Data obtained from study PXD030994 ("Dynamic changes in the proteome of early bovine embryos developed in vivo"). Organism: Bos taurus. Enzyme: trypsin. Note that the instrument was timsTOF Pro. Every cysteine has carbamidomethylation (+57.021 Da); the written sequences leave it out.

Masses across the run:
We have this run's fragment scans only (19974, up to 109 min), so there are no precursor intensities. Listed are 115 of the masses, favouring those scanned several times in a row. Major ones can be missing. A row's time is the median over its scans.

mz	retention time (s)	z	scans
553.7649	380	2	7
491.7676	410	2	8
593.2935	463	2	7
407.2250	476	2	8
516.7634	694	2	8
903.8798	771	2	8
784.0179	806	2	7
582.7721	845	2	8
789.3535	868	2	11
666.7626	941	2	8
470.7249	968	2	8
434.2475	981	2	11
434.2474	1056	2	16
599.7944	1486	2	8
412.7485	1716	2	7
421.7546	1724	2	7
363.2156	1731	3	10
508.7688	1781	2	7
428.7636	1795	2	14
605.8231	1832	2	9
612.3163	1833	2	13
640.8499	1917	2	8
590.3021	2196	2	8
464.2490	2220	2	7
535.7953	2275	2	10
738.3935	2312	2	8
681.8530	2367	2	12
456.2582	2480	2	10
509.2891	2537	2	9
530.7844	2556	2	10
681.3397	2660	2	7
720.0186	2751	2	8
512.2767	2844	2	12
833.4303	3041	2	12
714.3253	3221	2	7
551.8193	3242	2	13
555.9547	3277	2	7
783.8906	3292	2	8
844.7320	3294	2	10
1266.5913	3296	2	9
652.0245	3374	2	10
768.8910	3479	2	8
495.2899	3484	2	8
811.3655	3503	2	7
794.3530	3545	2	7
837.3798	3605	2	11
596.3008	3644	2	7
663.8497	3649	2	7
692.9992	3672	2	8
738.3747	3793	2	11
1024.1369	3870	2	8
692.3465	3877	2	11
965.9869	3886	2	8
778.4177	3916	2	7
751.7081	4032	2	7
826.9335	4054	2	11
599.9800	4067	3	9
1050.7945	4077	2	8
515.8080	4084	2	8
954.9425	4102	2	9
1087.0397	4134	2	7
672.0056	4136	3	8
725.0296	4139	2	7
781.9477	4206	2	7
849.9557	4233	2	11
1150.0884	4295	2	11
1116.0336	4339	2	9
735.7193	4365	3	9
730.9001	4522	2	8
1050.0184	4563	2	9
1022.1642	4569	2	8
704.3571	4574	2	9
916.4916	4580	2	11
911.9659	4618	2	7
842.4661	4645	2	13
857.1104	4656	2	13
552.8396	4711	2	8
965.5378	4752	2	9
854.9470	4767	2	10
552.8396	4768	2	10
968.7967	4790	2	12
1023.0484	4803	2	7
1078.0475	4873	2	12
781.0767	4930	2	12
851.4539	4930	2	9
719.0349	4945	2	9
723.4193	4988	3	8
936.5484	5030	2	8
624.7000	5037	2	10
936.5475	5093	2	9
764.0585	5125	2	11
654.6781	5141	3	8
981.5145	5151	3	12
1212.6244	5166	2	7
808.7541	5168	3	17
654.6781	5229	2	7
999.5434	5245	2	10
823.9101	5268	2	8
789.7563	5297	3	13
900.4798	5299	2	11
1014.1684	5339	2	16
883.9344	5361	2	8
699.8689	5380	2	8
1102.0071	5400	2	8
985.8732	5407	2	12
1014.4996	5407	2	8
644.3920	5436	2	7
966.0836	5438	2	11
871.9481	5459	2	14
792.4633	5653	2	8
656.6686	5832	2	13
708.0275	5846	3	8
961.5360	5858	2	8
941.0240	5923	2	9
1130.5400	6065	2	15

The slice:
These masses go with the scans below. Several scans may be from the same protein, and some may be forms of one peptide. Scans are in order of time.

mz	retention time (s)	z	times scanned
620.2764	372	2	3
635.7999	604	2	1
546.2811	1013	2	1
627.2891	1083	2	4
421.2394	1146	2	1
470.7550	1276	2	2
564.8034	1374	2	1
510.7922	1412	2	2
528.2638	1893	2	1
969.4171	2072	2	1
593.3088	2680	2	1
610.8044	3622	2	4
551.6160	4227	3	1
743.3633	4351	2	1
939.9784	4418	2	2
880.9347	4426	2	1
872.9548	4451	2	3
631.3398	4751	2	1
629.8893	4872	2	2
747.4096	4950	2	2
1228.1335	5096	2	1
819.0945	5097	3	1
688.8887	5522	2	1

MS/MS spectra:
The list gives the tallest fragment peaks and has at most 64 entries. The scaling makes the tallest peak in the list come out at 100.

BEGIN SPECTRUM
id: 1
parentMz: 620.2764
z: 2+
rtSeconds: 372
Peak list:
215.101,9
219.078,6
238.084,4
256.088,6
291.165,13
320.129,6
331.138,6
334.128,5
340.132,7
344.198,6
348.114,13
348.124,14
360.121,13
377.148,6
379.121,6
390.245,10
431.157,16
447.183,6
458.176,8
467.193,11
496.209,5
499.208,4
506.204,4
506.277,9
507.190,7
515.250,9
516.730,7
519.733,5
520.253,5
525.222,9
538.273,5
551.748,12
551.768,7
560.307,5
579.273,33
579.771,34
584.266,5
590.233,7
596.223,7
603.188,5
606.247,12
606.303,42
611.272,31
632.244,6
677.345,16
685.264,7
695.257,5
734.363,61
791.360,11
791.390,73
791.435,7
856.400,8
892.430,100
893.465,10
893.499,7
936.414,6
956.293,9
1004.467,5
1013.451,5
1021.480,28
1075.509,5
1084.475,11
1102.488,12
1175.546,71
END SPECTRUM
Possible sequences:
  M[+15.9949]AETGGATDVSGK	secure
Source protein: a variant or close relative of Poly [ADP-ribose] polymerase 1 (PARP1, P18493)
Peak identities: 291.165: y3+, 606.303: y6+, 677.345: y7+, 734.363: y8+, 791.390: y9+, 892.430: y10+, 1021.480: y11+, 219.078: b2+, 348.124: b3+, 1004.467: y11-NH3+, 1075.509: y12-NH3+, 431.157: b4-H2O+, 320.129: a3+, 611.272: precursor-H2O++, 215.101: DV internal

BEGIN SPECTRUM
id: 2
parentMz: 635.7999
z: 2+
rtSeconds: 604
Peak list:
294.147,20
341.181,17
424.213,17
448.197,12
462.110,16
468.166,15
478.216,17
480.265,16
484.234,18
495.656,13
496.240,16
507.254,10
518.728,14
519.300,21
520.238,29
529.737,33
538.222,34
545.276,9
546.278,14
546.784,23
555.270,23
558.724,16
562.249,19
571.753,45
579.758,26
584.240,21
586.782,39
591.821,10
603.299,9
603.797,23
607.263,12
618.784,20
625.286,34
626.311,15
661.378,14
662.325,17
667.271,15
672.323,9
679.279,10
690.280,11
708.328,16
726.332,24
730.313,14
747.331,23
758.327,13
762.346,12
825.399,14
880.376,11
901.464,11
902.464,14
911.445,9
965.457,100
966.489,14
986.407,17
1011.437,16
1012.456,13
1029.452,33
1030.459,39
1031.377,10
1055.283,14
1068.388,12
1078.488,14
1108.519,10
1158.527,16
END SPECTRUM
Possible sequences:
  LQGM[+15.9949]VTETTM[+15.9949]K	secure
Source protein: Kinesin-like protein (KIF23, A5D7N6)
Peak identities: 294.147: y2+, 496.240: y4+, 625.286: y5+, 726.332: y6+, 825.399: y7+, 1029.452: y9+, 545.276: b5+, 607.263: y5-H2O+, 708.328: y6-H2O+, 478.216: y8-NH3++, 965.457: y9-CH4SO+, 1011.437: y9-H2O+, 758.327: b7-NH3+, 1030.459: y9+ 13C

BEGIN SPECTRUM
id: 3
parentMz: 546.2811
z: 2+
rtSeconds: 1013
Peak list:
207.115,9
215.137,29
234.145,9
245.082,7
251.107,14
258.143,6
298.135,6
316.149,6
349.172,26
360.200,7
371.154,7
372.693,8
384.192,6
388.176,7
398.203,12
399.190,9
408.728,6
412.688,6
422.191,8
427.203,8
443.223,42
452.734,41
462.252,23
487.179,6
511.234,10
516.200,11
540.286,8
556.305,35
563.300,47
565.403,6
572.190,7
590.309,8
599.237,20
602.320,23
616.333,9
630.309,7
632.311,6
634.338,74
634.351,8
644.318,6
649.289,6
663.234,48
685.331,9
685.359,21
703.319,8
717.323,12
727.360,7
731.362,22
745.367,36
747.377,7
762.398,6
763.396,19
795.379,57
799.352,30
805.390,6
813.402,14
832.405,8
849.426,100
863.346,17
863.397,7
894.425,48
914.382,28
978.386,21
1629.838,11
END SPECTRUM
Possible sequences:
  ELSQATIDSK	secure
Source protein: Phospholipase A-2-activating protein (PLAA, A7Z055)
Peak identities: 234.145: y2+, 349.172: y3+, 462.252: y4+, 563.300: y5+, 634.338: y6+, 762.398: y7+, 849.426: y8+, 630.309: b6+, 616.333: y6-H2O+, 745.367: y7-NH3+, 372.693: y7-H2O++, 832.405: y8-NH3+, 215.137: a2+, 316.149: IDS internal
Another precursor seems to contribute: AQYEEIANR (2+, m/z 547.27): 360.200: y3+, 602.320: y5+, 731.362: y6+, 894.425: y7+

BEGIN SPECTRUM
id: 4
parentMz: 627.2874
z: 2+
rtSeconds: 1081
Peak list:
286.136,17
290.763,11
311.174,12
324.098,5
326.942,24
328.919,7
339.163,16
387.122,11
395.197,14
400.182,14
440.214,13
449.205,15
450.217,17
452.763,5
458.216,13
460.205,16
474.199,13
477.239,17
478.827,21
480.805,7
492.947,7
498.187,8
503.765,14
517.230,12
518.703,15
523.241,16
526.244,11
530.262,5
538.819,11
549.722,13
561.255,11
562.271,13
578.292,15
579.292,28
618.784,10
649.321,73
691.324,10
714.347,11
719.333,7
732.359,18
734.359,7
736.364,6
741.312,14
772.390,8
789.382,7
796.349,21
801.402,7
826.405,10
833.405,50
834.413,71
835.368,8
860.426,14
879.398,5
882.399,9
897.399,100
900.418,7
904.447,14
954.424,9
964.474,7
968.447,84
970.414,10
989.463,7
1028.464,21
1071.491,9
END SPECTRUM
Possible sequences:
  [+42.0106]-AATATM[+15.9949]ATSGSAR	secure
Source protein: Eukaryotic initiation factor 4A-III (EIF4A3, Q2NL22)
Peak identities: 477.239: y5+, 578.292: y6+, 649.321: y7+, 796.349: y8+, 897.399: y9+, 449.205: y9++, 968.447: y10+, 286.136: b3+, 458.216: b5+, 460.205: y5-NH3+, 561.255: y6-NH3+, 732.359: y8-CH4SO+, 833.405: y9-CH4SO+, 879.398: y9-H2O+, 526.244: y11-H2O++, 339.163: b4-H2O+, 440.214: b5-H2O+, 618.784: precursor-NH3++

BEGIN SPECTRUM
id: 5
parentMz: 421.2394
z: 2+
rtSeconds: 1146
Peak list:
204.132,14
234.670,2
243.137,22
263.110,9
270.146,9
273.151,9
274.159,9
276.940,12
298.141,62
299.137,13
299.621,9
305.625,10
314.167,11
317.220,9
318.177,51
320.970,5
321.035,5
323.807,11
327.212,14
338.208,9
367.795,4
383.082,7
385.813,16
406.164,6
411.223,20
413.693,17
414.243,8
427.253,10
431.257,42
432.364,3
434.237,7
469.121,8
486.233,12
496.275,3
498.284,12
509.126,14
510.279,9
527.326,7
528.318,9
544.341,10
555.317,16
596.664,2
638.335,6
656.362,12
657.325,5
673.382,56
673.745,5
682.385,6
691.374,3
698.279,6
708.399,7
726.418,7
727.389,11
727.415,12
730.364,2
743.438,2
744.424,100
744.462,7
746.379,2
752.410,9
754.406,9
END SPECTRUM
Possible sequences:
  PAEILNGK	secure
Source protein: C-1-tetrahydrofolate synthase, cytoplasmic (MTHFD1, A4FUD0)
Peak identities: 204.132: y2+, 318.177: y3+, 431.257: y4+, 544.341: y5+, 673.382: y6+, 744.424: y7+, 298.141: b3+, 411.223: b4+, 414.243: y4-NH3+, 527.326: y5-NH3+, 656.362: y6-NH3+, 726.418: y7-H2O+, 727.389: y7-NH3+, 270.146: a3+, 314.167: AEI internal, 427.253: AEIL internal

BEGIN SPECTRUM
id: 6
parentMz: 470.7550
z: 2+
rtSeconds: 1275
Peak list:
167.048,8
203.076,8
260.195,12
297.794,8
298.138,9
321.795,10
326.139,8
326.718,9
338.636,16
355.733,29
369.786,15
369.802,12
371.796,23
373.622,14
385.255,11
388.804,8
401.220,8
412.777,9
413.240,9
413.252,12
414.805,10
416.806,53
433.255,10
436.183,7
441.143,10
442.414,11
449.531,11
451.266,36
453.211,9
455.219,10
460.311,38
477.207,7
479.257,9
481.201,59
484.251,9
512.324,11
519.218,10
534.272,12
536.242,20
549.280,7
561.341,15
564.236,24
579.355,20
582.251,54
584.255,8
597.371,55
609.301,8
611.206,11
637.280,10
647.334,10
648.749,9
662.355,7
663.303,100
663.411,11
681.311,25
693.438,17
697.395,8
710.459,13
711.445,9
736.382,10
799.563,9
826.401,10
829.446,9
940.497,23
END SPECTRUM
Possible sequences:
  DDIHTVLK	secure
Source protein: Eukaryotic translation elongation factor 1 epsilon-1 (EEF1E1, Q3SZ15)
Peak identities: 260.195: y2+, 460.311: y4+, 597.371: y5+, 710.459: y6+, 355.733: y6++, 413.240: y7++, 481.201: b4+, 582.251: b5+, 681.311: b6+, 579.355: y5-H2O+, 693.438: y6-NH3+, 326.139: b3-H2O+, 564.236: b5-H2O+, 663.303: b6-H2O+, 453.211: a4+, 451.266: IHTV internal

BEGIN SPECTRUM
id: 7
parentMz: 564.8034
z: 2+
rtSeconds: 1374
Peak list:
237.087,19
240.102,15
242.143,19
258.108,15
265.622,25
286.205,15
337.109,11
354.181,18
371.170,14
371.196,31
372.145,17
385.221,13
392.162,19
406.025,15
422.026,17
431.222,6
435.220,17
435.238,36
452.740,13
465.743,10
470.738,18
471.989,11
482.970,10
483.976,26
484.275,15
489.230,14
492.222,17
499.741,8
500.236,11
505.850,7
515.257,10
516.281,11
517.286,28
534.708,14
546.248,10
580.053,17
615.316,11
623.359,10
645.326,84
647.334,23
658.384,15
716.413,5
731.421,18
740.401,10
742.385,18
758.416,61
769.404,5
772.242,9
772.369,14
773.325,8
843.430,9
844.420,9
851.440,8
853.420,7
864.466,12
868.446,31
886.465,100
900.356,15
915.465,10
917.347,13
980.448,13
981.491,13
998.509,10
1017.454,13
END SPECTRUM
Possible sequences:
  LEQLENQVR	favoured
Source protein: BRI3 binding protein (BRI3BP, F6QPX6), if the peptide is right
Peak identities: 516.281: y4+, 645.326: y5+, 758.416: y6+, 886.465: y7+, 371.196: b3+, 484.275: b4+, 385.221: y3-NH3+, 740.401: y6-H2O+, 868.446: y7-H2O+, 435.220: y7-NH3++, 998.509: y8-NH3+, 499.741: y8-NH3++, 500.236: EQLE internal

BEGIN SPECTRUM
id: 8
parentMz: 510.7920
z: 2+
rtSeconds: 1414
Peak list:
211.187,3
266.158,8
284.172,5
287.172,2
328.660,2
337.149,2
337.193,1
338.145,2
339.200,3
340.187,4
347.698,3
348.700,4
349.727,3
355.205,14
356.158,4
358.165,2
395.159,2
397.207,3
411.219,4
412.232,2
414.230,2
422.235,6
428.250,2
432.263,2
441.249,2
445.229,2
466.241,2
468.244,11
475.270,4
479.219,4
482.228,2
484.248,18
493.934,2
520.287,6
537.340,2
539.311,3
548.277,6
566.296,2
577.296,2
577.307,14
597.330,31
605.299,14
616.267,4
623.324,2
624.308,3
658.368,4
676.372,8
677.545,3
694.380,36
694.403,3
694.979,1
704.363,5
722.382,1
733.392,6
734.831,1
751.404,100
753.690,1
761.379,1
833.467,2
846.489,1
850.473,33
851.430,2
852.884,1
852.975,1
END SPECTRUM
Possible sequences:
  GLVGPLEAHK	secure
Source protein: Hydroxysteroid (17-beta) dehydrogenase 1 (HSD17B1, Q1JQD0)
Peak identities: 284.172: y2+, 355.205: y3+, 484.248: y4+, 597.330: y5+, 694.380: y6+, 347.698: y6++, 751.404: y7+, 850.473: y8+, 537.340: b6+, 266.158: y2-H2O+, 466.241: y4-H2O+, 676.372: y6-H2O+, 733.392: y7-H2O+, 833.467: y8-NH3+, 338.145: EAH internal, 340.187: PLE internal, 397.207: GPLE internal, 411.219: PLEA internal, 548.277: PLEAH internal

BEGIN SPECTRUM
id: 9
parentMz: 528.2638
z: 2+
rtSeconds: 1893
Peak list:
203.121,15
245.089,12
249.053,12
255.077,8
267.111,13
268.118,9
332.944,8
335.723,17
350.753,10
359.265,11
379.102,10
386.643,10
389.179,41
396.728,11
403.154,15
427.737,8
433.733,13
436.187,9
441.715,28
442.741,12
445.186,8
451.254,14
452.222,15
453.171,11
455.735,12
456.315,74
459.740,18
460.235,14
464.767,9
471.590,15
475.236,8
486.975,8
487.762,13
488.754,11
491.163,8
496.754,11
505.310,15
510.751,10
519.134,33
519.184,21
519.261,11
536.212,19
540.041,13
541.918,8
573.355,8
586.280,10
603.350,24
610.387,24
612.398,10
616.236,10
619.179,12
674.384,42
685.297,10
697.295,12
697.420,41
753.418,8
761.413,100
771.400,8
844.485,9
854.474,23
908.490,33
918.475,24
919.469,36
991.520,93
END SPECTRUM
Possible sequences:
  M[+15.9949]FSAM[+15.9949]PVIK	secure
Source protein: Growth arrest-specific protein 6 (GAS6, A0AAA9SCN2)
Peak identities: 359.265: y3+, 456.315: y4+, 603.350: y5+, 674.384: y6+, 761.413: y7+, 908.490: y8+, 453.171: b4+, 610.387: y6-CH4SO+, 697.420: y7-CH4SO+, 844.485: y8-CH4SO+, 389.179: b4-CH4SO+, 536.212: b5-CH4SO+, 267.111: a2+, 519.261: precursor-H2O++

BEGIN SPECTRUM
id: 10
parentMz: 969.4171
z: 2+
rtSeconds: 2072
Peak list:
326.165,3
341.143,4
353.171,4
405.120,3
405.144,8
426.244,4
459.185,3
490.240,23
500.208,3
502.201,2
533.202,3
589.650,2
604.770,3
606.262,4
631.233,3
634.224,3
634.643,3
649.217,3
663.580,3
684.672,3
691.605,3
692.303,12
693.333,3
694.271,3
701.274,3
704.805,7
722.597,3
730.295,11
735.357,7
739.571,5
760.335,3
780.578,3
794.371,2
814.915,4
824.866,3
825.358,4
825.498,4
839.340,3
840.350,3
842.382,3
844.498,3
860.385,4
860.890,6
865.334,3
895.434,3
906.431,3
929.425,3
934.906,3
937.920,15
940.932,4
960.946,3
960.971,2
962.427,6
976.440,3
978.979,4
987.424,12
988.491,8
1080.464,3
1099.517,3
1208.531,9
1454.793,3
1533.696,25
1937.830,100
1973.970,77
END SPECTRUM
Possible sequences:
  AM[+15.9949]ADPEVQQIM[+31.9898]SDPAMR	favoured
  AM[+15.9949]ADPEVQQIMSDPAM[+31.9898]R	outside chance
Positional isomers that this scan does not fully resolve.
Source protein: Stress-induced-phosphoprotein 1 (STIP1, Q3ZBZ8)
Peak identities for the first candidate: 839.340: y7+, 1080.464: y9+, 1208.531: y10+, 604.770: y10++, 1533.696: y13+, 824.866: y14++, 860.385: y15++, 405.144: b4+, 502.201: b5+, 631.233: b6+, 730.295: b7+, 1099.517: b10+, 341.143: b4-CH4SO+, 840.350: b8-H2O+, 1937.830: precursor+, 860.890: y15++ 13C

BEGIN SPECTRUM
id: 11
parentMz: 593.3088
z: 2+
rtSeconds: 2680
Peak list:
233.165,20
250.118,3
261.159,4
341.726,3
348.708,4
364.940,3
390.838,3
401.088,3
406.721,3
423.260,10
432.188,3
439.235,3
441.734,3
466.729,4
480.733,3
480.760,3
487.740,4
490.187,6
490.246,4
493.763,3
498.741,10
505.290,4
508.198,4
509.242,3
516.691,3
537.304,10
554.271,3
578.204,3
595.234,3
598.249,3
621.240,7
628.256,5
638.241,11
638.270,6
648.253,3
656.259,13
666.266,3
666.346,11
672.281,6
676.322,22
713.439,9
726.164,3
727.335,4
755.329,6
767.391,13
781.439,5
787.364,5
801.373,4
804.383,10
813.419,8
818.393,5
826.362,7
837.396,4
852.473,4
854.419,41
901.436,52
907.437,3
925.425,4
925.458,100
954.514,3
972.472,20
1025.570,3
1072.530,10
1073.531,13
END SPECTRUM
Possible sequences:
  IFASTENYLK	secure
Source protein: Nuclear cap binding protein subunit 1 (NCBP1, A0AAA9RYB6)
Peak identities: 423.260: y3+, 537.304: y4+, 666.346: y5+, 767.391: y6+, 854.419: y7+, 925.458: y8+, 1072.530: y9+, 261.159: b2+, 837.396: y7-NH3+, 233.165: a2+, 1073.531: y9+ 13C

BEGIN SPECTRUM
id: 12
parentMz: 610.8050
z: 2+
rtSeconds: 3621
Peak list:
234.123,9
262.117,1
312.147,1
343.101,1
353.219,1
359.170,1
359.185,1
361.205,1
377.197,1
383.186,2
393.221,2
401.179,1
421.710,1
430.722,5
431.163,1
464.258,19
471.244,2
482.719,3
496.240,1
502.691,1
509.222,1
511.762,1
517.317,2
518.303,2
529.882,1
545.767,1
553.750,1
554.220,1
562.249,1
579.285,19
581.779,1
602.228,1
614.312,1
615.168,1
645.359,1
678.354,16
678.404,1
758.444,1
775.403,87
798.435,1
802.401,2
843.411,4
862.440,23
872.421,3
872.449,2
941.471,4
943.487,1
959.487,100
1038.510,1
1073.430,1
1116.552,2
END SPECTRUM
Possible sequences: unidentified

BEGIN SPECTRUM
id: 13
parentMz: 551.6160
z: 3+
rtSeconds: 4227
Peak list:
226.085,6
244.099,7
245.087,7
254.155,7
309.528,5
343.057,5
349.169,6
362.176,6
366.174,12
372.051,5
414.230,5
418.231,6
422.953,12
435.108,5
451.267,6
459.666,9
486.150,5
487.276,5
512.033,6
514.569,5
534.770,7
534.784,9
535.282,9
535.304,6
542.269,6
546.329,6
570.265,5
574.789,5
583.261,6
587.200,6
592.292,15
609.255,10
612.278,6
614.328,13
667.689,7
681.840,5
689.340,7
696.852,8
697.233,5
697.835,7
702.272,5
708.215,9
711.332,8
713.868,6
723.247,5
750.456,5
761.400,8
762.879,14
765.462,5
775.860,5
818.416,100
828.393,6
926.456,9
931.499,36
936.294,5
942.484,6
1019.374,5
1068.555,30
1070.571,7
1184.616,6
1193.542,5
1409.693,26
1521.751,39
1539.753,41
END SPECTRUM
Possible sequences:
  IENIDHLGFYIYR	secure
Source protein: Integral membrane protein 2B (ITM2B, Q3T0P7)
Peak identities: 451.267: y3+, 614.328: y4+, 761.400: y5+, 818.416: y6+, 931.499: y7+, 1068.555: y8+, 534.784: y8++, 592.292: y9++, 1539.753: y12+, 696.852: y11-H2O++, 1521.751: y12-H2O+, 366.174: IDH internal, 535.282: y8++ 13C

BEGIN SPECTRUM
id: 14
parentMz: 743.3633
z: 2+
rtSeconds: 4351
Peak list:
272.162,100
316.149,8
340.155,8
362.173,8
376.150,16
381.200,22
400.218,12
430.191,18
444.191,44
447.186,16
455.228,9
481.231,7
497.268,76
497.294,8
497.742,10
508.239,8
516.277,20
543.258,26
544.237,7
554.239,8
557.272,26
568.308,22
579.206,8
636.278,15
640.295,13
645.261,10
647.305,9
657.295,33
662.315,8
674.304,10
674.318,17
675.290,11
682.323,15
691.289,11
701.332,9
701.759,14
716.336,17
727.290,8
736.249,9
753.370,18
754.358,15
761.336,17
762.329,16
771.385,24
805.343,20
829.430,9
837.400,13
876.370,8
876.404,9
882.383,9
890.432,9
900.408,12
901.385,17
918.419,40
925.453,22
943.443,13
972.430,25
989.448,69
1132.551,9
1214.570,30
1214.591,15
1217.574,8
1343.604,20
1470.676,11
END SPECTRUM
Possible sequences:
  NLSDIDLM[+15.9949]APQPGV	secure
Source protein: Mitochondrial import receptor subunit TOM6 homolog (TOMM6, Q56JY4)
Peak identities: 272.162: y3+, 400.218: y4+, 497.268: y5+, 568.308: y6+, 943.443: y9+, 430.191: b4+, 771.385: b7+, 918.419: b8+, 989.448: b9+, 1214.570: b11+, 925.453: y9-H2O+, 640.295: b6-H2O+, 753.370: b7-H2O+, 754.358: b7-NH3+, 900.408: b8-H2O+, 901.385: b8-NH3+, 972.430: b9-NH3+, 316.149: LSD internal, 376.150: DLM[+15.9949] internal, 444.191: M[+15.9949]APQ internal, 447.186: DLM[+15.9949]A internal

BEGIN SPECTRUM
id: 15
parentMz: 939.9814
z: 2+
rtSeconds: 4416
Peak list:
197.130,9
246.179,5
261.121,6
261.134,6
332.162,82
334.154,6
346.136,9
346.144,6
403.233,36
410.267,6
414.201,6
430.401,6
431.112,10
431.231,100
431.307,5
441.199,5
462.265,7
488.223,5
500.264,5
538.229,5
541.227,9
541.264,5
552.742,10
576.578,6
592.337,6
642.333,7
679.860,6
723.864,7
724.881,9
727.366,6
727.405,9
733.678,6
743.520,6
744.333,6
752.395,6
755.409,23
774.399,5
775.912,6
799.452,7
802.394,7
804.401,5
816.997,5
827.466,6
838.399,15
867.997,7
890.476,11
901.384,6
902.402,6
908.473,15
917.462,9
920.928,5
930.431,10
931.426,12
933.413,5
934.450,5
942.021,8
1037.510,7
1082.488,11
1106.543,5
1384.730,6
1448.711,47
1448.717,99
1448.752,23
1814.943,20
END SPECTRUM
Possible sequences:
  LM[+15.9949]AVPNLSM[+15.9949]LETVDSVK	probable
Source protein: Pyridoxal phosphate homeostasis protein (PLPBP, Q3T0G5)
Peak identities: 246.179: y2+, 890.476: y8+, 1037.510: y9+, 1448.717: y13+, 774.399: y14++, 261.121: b2+, 332.162: b3+, 431.231: b4+, 642.333: b6+, 755.409: b7+, 1106.543: y10-H2O+, 1384.730: y13-CH4SO+, 403.233: a4+

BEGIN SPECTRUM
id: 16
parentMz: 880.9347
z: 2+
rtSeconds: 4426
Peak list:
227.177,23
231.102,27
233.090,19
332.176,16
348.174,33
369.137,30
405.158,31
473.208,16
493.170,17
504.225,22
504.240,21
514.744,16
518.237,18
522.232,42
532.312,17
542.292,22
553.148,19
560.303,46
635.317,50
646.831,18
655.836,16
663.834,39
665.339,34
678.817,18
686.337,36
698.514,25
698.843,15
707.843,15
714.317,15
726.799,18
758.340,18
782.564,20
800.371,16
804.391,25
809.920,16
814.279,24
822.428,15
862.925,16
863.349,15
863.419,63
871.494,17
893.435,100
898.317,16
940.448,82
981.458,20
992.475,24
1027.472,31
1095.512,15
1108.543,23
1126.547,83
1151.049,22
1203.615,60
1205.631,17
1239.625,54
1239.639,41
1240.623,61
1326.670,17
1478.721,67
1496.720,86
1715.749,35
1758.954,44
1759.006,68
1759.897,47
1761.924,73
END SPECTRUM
Possible sequences:
  LNEHGIEFSVISSTEV	probable
Source protein: Saccharopine dehydrogenase-like oxidoreductase (SCCPDH, Q3T067)
Peak identities: 348.174: y3+, 522.232: y5+, 635.317: y6+, 940.448: b8+, 1027.472: b9+, 1126.547: b10+, 1239.639: b11+, 1326.670: b12+, 663.834: b12++, 504.225: y5-H2O+, 1108.543: b10-H2O+, 698.843: b13-NH3++, 1496.720: b14-H2O+, 405.158: SSTE internal

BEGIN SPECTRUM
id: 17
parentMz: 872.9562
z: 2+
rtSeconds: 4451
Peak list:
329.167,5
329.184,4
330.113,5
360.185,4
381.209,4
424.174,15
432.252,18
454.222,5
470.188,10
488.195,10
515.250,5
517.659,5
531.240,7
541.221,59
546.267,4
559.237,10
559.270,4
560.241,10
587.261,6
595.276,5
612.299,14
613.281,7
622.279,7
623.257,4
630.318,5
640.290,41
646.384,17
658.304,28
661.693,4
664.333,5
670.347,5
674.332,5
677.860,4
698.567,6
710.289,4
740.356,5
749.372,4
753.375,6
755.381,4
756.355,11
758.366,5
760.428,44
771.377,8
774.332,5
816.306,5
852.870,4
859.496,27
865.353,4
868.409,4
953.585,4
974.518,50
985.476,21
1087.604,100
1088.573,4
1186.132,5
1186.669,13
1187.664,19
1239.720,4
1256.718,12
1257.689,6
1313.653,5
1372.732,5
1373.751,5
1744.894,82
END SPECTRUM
Possible sequences:
  EGSVDAVLDVNLTGTVR	secure
Source protein: Hydroxysteroid (17-beta) dehydrogenase 1 (HSD17B1, Q1JQD0)
Peak identities: 432.252: y4+, 646.384: y6+, 760.428: y7+, 859.496: y8+, 974.518: y9+, 1087.604: y10+, 1186.669: y11+, 1257.689: y12+, 1372.732: y13+, 488.195: b5+, 559.237: b6+, 658.304: b7+, 771.377: b8+, 985.476: b10+, 1313.653: b13+, 677.860: y13-H2O++, 470.188: b5-H2O+, 541.221: b6-H2O+, 640.290: b7-H2O+, 753.375: b8-H2O+, 868.409: b9-H2O+, 531.240: a6+, 1744.894: precursor+, 1187.664: y11+ 13C

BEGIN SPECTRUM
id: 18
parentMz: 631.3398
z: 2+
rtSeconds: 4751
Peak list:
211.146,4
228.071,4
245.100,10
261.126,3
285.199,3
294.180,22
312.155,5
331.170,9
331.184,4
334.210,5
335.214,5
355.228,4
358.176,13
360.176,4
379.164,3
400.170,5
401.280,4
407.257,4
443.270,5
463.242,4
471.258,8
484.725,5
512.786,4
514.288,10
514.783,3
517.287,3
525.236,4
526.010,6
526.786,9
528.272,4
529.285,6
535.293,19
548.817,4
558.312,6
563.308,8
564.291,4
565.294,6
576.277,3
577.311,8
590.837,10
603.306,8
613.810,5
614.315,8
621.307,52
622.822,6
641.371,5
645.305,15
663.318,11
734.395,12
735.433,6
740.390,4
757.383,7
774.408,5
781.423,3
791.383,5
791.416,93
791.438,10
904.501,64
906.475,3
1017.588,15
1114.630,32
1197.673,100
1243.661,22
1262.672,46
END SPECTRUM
Possible sequences:
  M[+15.9949]PILTSLDLSR	probable
Source protein: Fas apoptotic inhibitory molecule 1 (FAIM, A0AAA9T6B4)
Peak identities: 791.416: y7+, 904.501: y8+, 1017.588: y9+, 1114.630: y10+, 358.176: b3+, 471.258: b4+, 548.817: y10-H2O++, 294.180: b3-CH4SO+, 622.822: precursor-NH3++

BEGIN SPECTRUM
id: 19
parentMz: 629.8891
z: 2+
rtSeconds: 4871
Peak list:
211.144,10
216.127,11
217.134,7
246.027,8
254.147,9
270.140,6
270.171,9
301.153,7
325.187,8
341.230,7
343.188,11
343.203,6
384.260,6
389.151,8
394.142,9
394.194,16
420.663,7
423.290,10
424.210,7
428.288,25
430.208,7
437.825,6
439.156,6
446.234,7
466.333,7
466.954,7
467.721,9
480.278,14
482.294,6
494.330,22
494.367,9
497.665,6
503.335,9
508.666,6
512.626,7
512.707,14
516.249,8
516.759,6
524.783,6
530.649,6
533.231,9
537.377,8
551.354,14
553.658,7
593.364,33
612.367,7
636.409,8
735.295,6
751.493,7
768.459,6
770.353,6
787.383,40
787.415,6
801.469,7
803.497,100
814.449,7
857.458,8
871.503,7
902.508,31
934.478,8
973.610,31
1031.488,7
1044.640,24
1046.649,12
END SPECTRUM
Possible sequences:
  TLAGLPLLVAYK	secure
Source protein: Eukaryotic translation initiation factor 5B (EIF5B, A0AAA9TJ63)
Peak identities: 480.278: y4+, 593.364: y5+, 803.497: y7+, 973.610: y9+, 1044.640: y10+, 343.203: b4+, 325.187: b4-H2O+, 494.330: PLLVA internal

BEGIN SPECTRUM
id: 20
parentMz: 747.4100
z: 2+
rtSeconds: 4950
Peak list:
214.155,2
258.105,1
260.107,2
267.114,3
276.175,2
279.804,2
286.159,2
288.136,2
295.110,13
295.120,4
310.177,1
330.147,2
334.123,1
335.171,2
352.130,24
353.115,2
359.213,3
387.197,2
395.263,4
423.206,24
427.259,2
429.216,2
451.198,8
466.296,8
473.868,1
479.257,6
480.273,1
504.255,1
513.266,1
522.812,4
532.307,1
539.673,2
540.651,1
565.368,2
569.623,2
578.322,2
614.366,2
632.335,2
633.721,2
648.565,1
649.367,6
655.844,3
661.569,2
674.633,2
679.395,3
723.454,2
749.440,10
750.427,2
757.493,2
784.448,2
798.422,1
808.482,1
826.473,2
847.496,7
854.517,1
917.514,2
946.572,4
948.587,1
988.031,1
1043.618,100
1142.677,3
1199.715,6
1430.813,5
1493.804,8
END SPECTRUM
Possible sequences:
  M[+15.9949]FGVPVVVAVNAFK	secure
Source protein: C-1-tetrahydrofolate synthase, cytoplasmic (MTHFD1, A4FUD0)
Peak identities: 479.257: y4+, 578.322: y5+, 649.367: y6+, 847.496: y8+, 946.572: y9+, 1043.618: y10+, 1142.677: y11+, 1199.715: y12+, 295.110: b2+, 352.130: b3+, 451.198: b4+, 632.335: y6-NH3+, 334.123: b3-H2O+, 387.197: b4-CH4SO+, 267.114: a2+, 423.206: a4+, 1493.804: precursor+, 395.263: VPVV internal, 466.296: PVVVA internal, 565.368: PVVVAV internal

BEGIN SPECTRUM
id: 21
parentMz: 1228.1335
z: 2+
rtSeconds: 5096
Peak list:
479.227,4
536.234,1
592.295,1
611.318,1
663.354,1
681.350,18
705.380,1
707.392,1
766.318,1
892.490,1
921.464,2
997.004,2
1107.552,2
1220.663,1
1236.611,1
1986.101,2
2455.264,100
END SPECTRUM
Possible sequences:
  LGPAAEAAPAGETVISVSELINAM[+15.9949]K	uncertain
Source protein: Mitochondrial proton/calcium exchanger protein (LETM1, Q0VCA3), if the peptide is right
Peak identities: 479.227: y4+, 705.380: y6+, 921.464: y8+, 1107.552: y10+, 1220.663: y11+, 681.350: b8+, 592.295: b7-H2O+, 663.354: b8-H2O+, 2455.264: precursor+

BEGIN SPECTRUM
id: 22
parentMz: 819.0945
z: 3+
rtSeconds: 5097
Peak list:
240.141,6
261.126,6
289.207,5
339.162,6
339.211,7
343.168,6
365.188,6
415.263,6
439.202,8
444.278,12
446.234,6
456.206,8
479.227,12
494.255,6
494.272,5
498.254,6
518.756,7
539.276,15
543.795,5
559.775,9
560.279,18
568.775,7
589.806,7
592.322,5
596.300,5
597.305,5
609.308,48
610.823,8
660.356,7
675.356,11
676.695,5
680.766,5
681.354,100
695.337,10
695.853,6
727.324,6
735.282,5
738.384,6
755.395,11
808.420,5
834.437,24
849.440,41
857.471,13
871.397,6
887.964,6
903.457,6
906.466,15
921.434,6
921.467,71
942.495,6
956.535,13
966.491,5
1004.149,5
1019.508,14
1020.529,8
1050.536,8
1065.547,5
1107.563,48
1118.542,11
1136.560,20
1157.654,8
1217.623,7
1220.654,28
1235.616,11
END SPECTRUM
Possible sequences:
  LGPAAEAAPAGETVISVSELINAM[+15.9949]K	secure
Source protein: Mitochondrial proton/calcium exchanger protein (LETM1, Q0VCA3)
Peak identities: 365.188: y3+, 479.227: y4+, 592.322: y5+, 834.437: y7+, 921.467: y8+, 1020.529: y9+, 1107.563: y10+, 1220.654: y11+, 610.823: y11++, 660.356: y12++, 887.964: y17++, 539.276: b6+, 681.354: b8+, 849.440: b10+, 906.466: b11+, 1136.560: b13+, 1235.616: b14+, 857.471: y8-CH4SO+, 903.457: y8-H2O+, 956.535: y9-CH4SO+, 1050.536: y21-NH3++, 1118.542: b13-H2O+, 1217.623: b14-H2O+, 456.206: PAGET internal

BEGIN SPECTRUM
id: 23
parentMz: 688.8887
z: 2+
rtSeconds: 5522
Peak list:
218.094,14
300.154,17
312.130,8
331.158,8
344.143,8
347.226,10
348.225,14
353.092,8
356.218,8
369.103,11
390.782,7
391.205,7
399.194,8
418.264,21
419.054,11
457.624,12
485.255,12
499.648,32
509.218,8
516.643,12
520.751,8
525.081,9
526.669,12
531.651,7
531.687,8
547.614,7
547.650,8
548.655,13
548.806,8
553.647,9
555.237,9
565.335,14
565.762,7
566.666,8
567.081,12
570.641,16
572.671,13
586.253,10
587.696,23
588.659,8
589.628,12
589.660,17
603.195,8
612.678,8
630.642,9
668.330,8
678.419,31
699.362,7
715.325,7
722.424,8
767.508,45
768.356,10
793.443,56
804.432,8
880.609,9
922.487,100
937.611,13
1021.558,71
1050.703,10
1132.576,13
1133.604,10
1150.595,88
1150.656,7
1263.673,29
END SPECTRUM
Possible sequences:
  ILEVEDLFASLK	secure
Source protein: Protein PALS1 (PALS1, A0A3Q1LY00)
Peak identities: 347.226: y3+, 418.264: y4+, 565.335: y5+, 678.419: y6+, 793.443: y7+, 922.487: y8+, 1021.558: y9+, 1150.595: y10+, 1263.673: y11+, 356.218: b3+, 699.362: b6+, 1132.576: y10-H2O+, 344.143: VED internal

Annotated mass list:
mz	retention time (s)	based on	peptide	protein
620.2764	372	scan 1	M[+15.9949]AETGGATDVSGK	a variant or close relative of PARP1
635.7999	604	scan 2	LQGM[+15.9949]VTETTM[+15.9949]K	KIF23
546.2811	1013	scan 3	ELSQATIDSK	PLAA
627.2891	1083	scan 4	[+42.0106]-AATATM[+15.9949]ATSGSAR	EIF4A3
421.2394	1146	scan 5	PAEILNGK	MTHFD1
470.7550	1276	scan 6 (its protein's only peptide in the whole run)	DDIHTVLK	EEF1E1 (rests on one peptide)
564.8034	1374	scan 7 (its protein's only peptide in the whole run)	LEQLENQVR (uncertain)	BRI3BP, if the peptide is right (rests on one peptide)
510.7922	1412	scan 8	GLVGPLEAHK	HSD17B1
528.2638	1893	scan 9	M[+15.9949]FSAM[+15.9949]PVIK	GAS6
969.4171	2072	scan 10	AM[+15.9949]ADPEVQQIM[+31.9898]SDPAMR (site uncertain)	STIP1
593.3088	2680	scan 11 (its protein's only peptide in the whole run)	IFASTENYLK	NCBP1 (rests on one peptide)
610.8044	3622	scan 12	unlabelled	-
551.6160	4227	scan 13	IENIDHLGFYIYR	ITM2B
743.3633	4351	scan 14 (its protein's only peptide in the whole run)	NLSDIDLM[+15.9949]APQPGV	TOMM6 (rests on one peptide)
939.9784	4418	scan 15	LM[+15.9949]AVPNLSM[+15.9949]LETVDSVK	PLPBP
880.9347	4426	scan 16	LNEHGIEFSVISSTEV	SCCPDH
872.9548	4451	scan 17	EGSVDAVLDVNLTGTVR	HSD17B1
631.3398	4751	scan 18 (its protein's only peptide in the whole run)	M[+15.9949]PILTSLDLSR	FAIM (rests on one peptide)
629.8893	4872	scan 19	TLAGLPLLVAYK	EIF5B
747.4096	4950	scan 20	M[+15.9949]FGVPVVVAVNAFK	MTHFD1
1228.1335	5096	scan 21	LGPAAEAAPAGETVISVSELINAM[+15.9949]K (uncertain)	LETM1, if the peptide is right
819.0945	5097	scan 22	LGPAAEAAPAGETVISVSELINAM[+15.9949]K	LETM1
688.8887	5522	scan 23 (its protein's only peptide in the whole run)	ILEVEDLFASLK	PALS1 (rests on one peptide)

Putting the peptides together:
- Scans 5 and 20: 2 peptides of C-1-tetrahydrofolate synthase, cytoplasmic (MTHFD1, A4FUD0). These scans cover residues 3-10 and 747-760 of its 935 residues.
- Scans 8 and 17: 2 peptides of Hydroxysteroid (17-beta) dehydrogenase 1 (HSD17B1, Q1JQD0). These scans cover residues 95-121 of its 317 residues.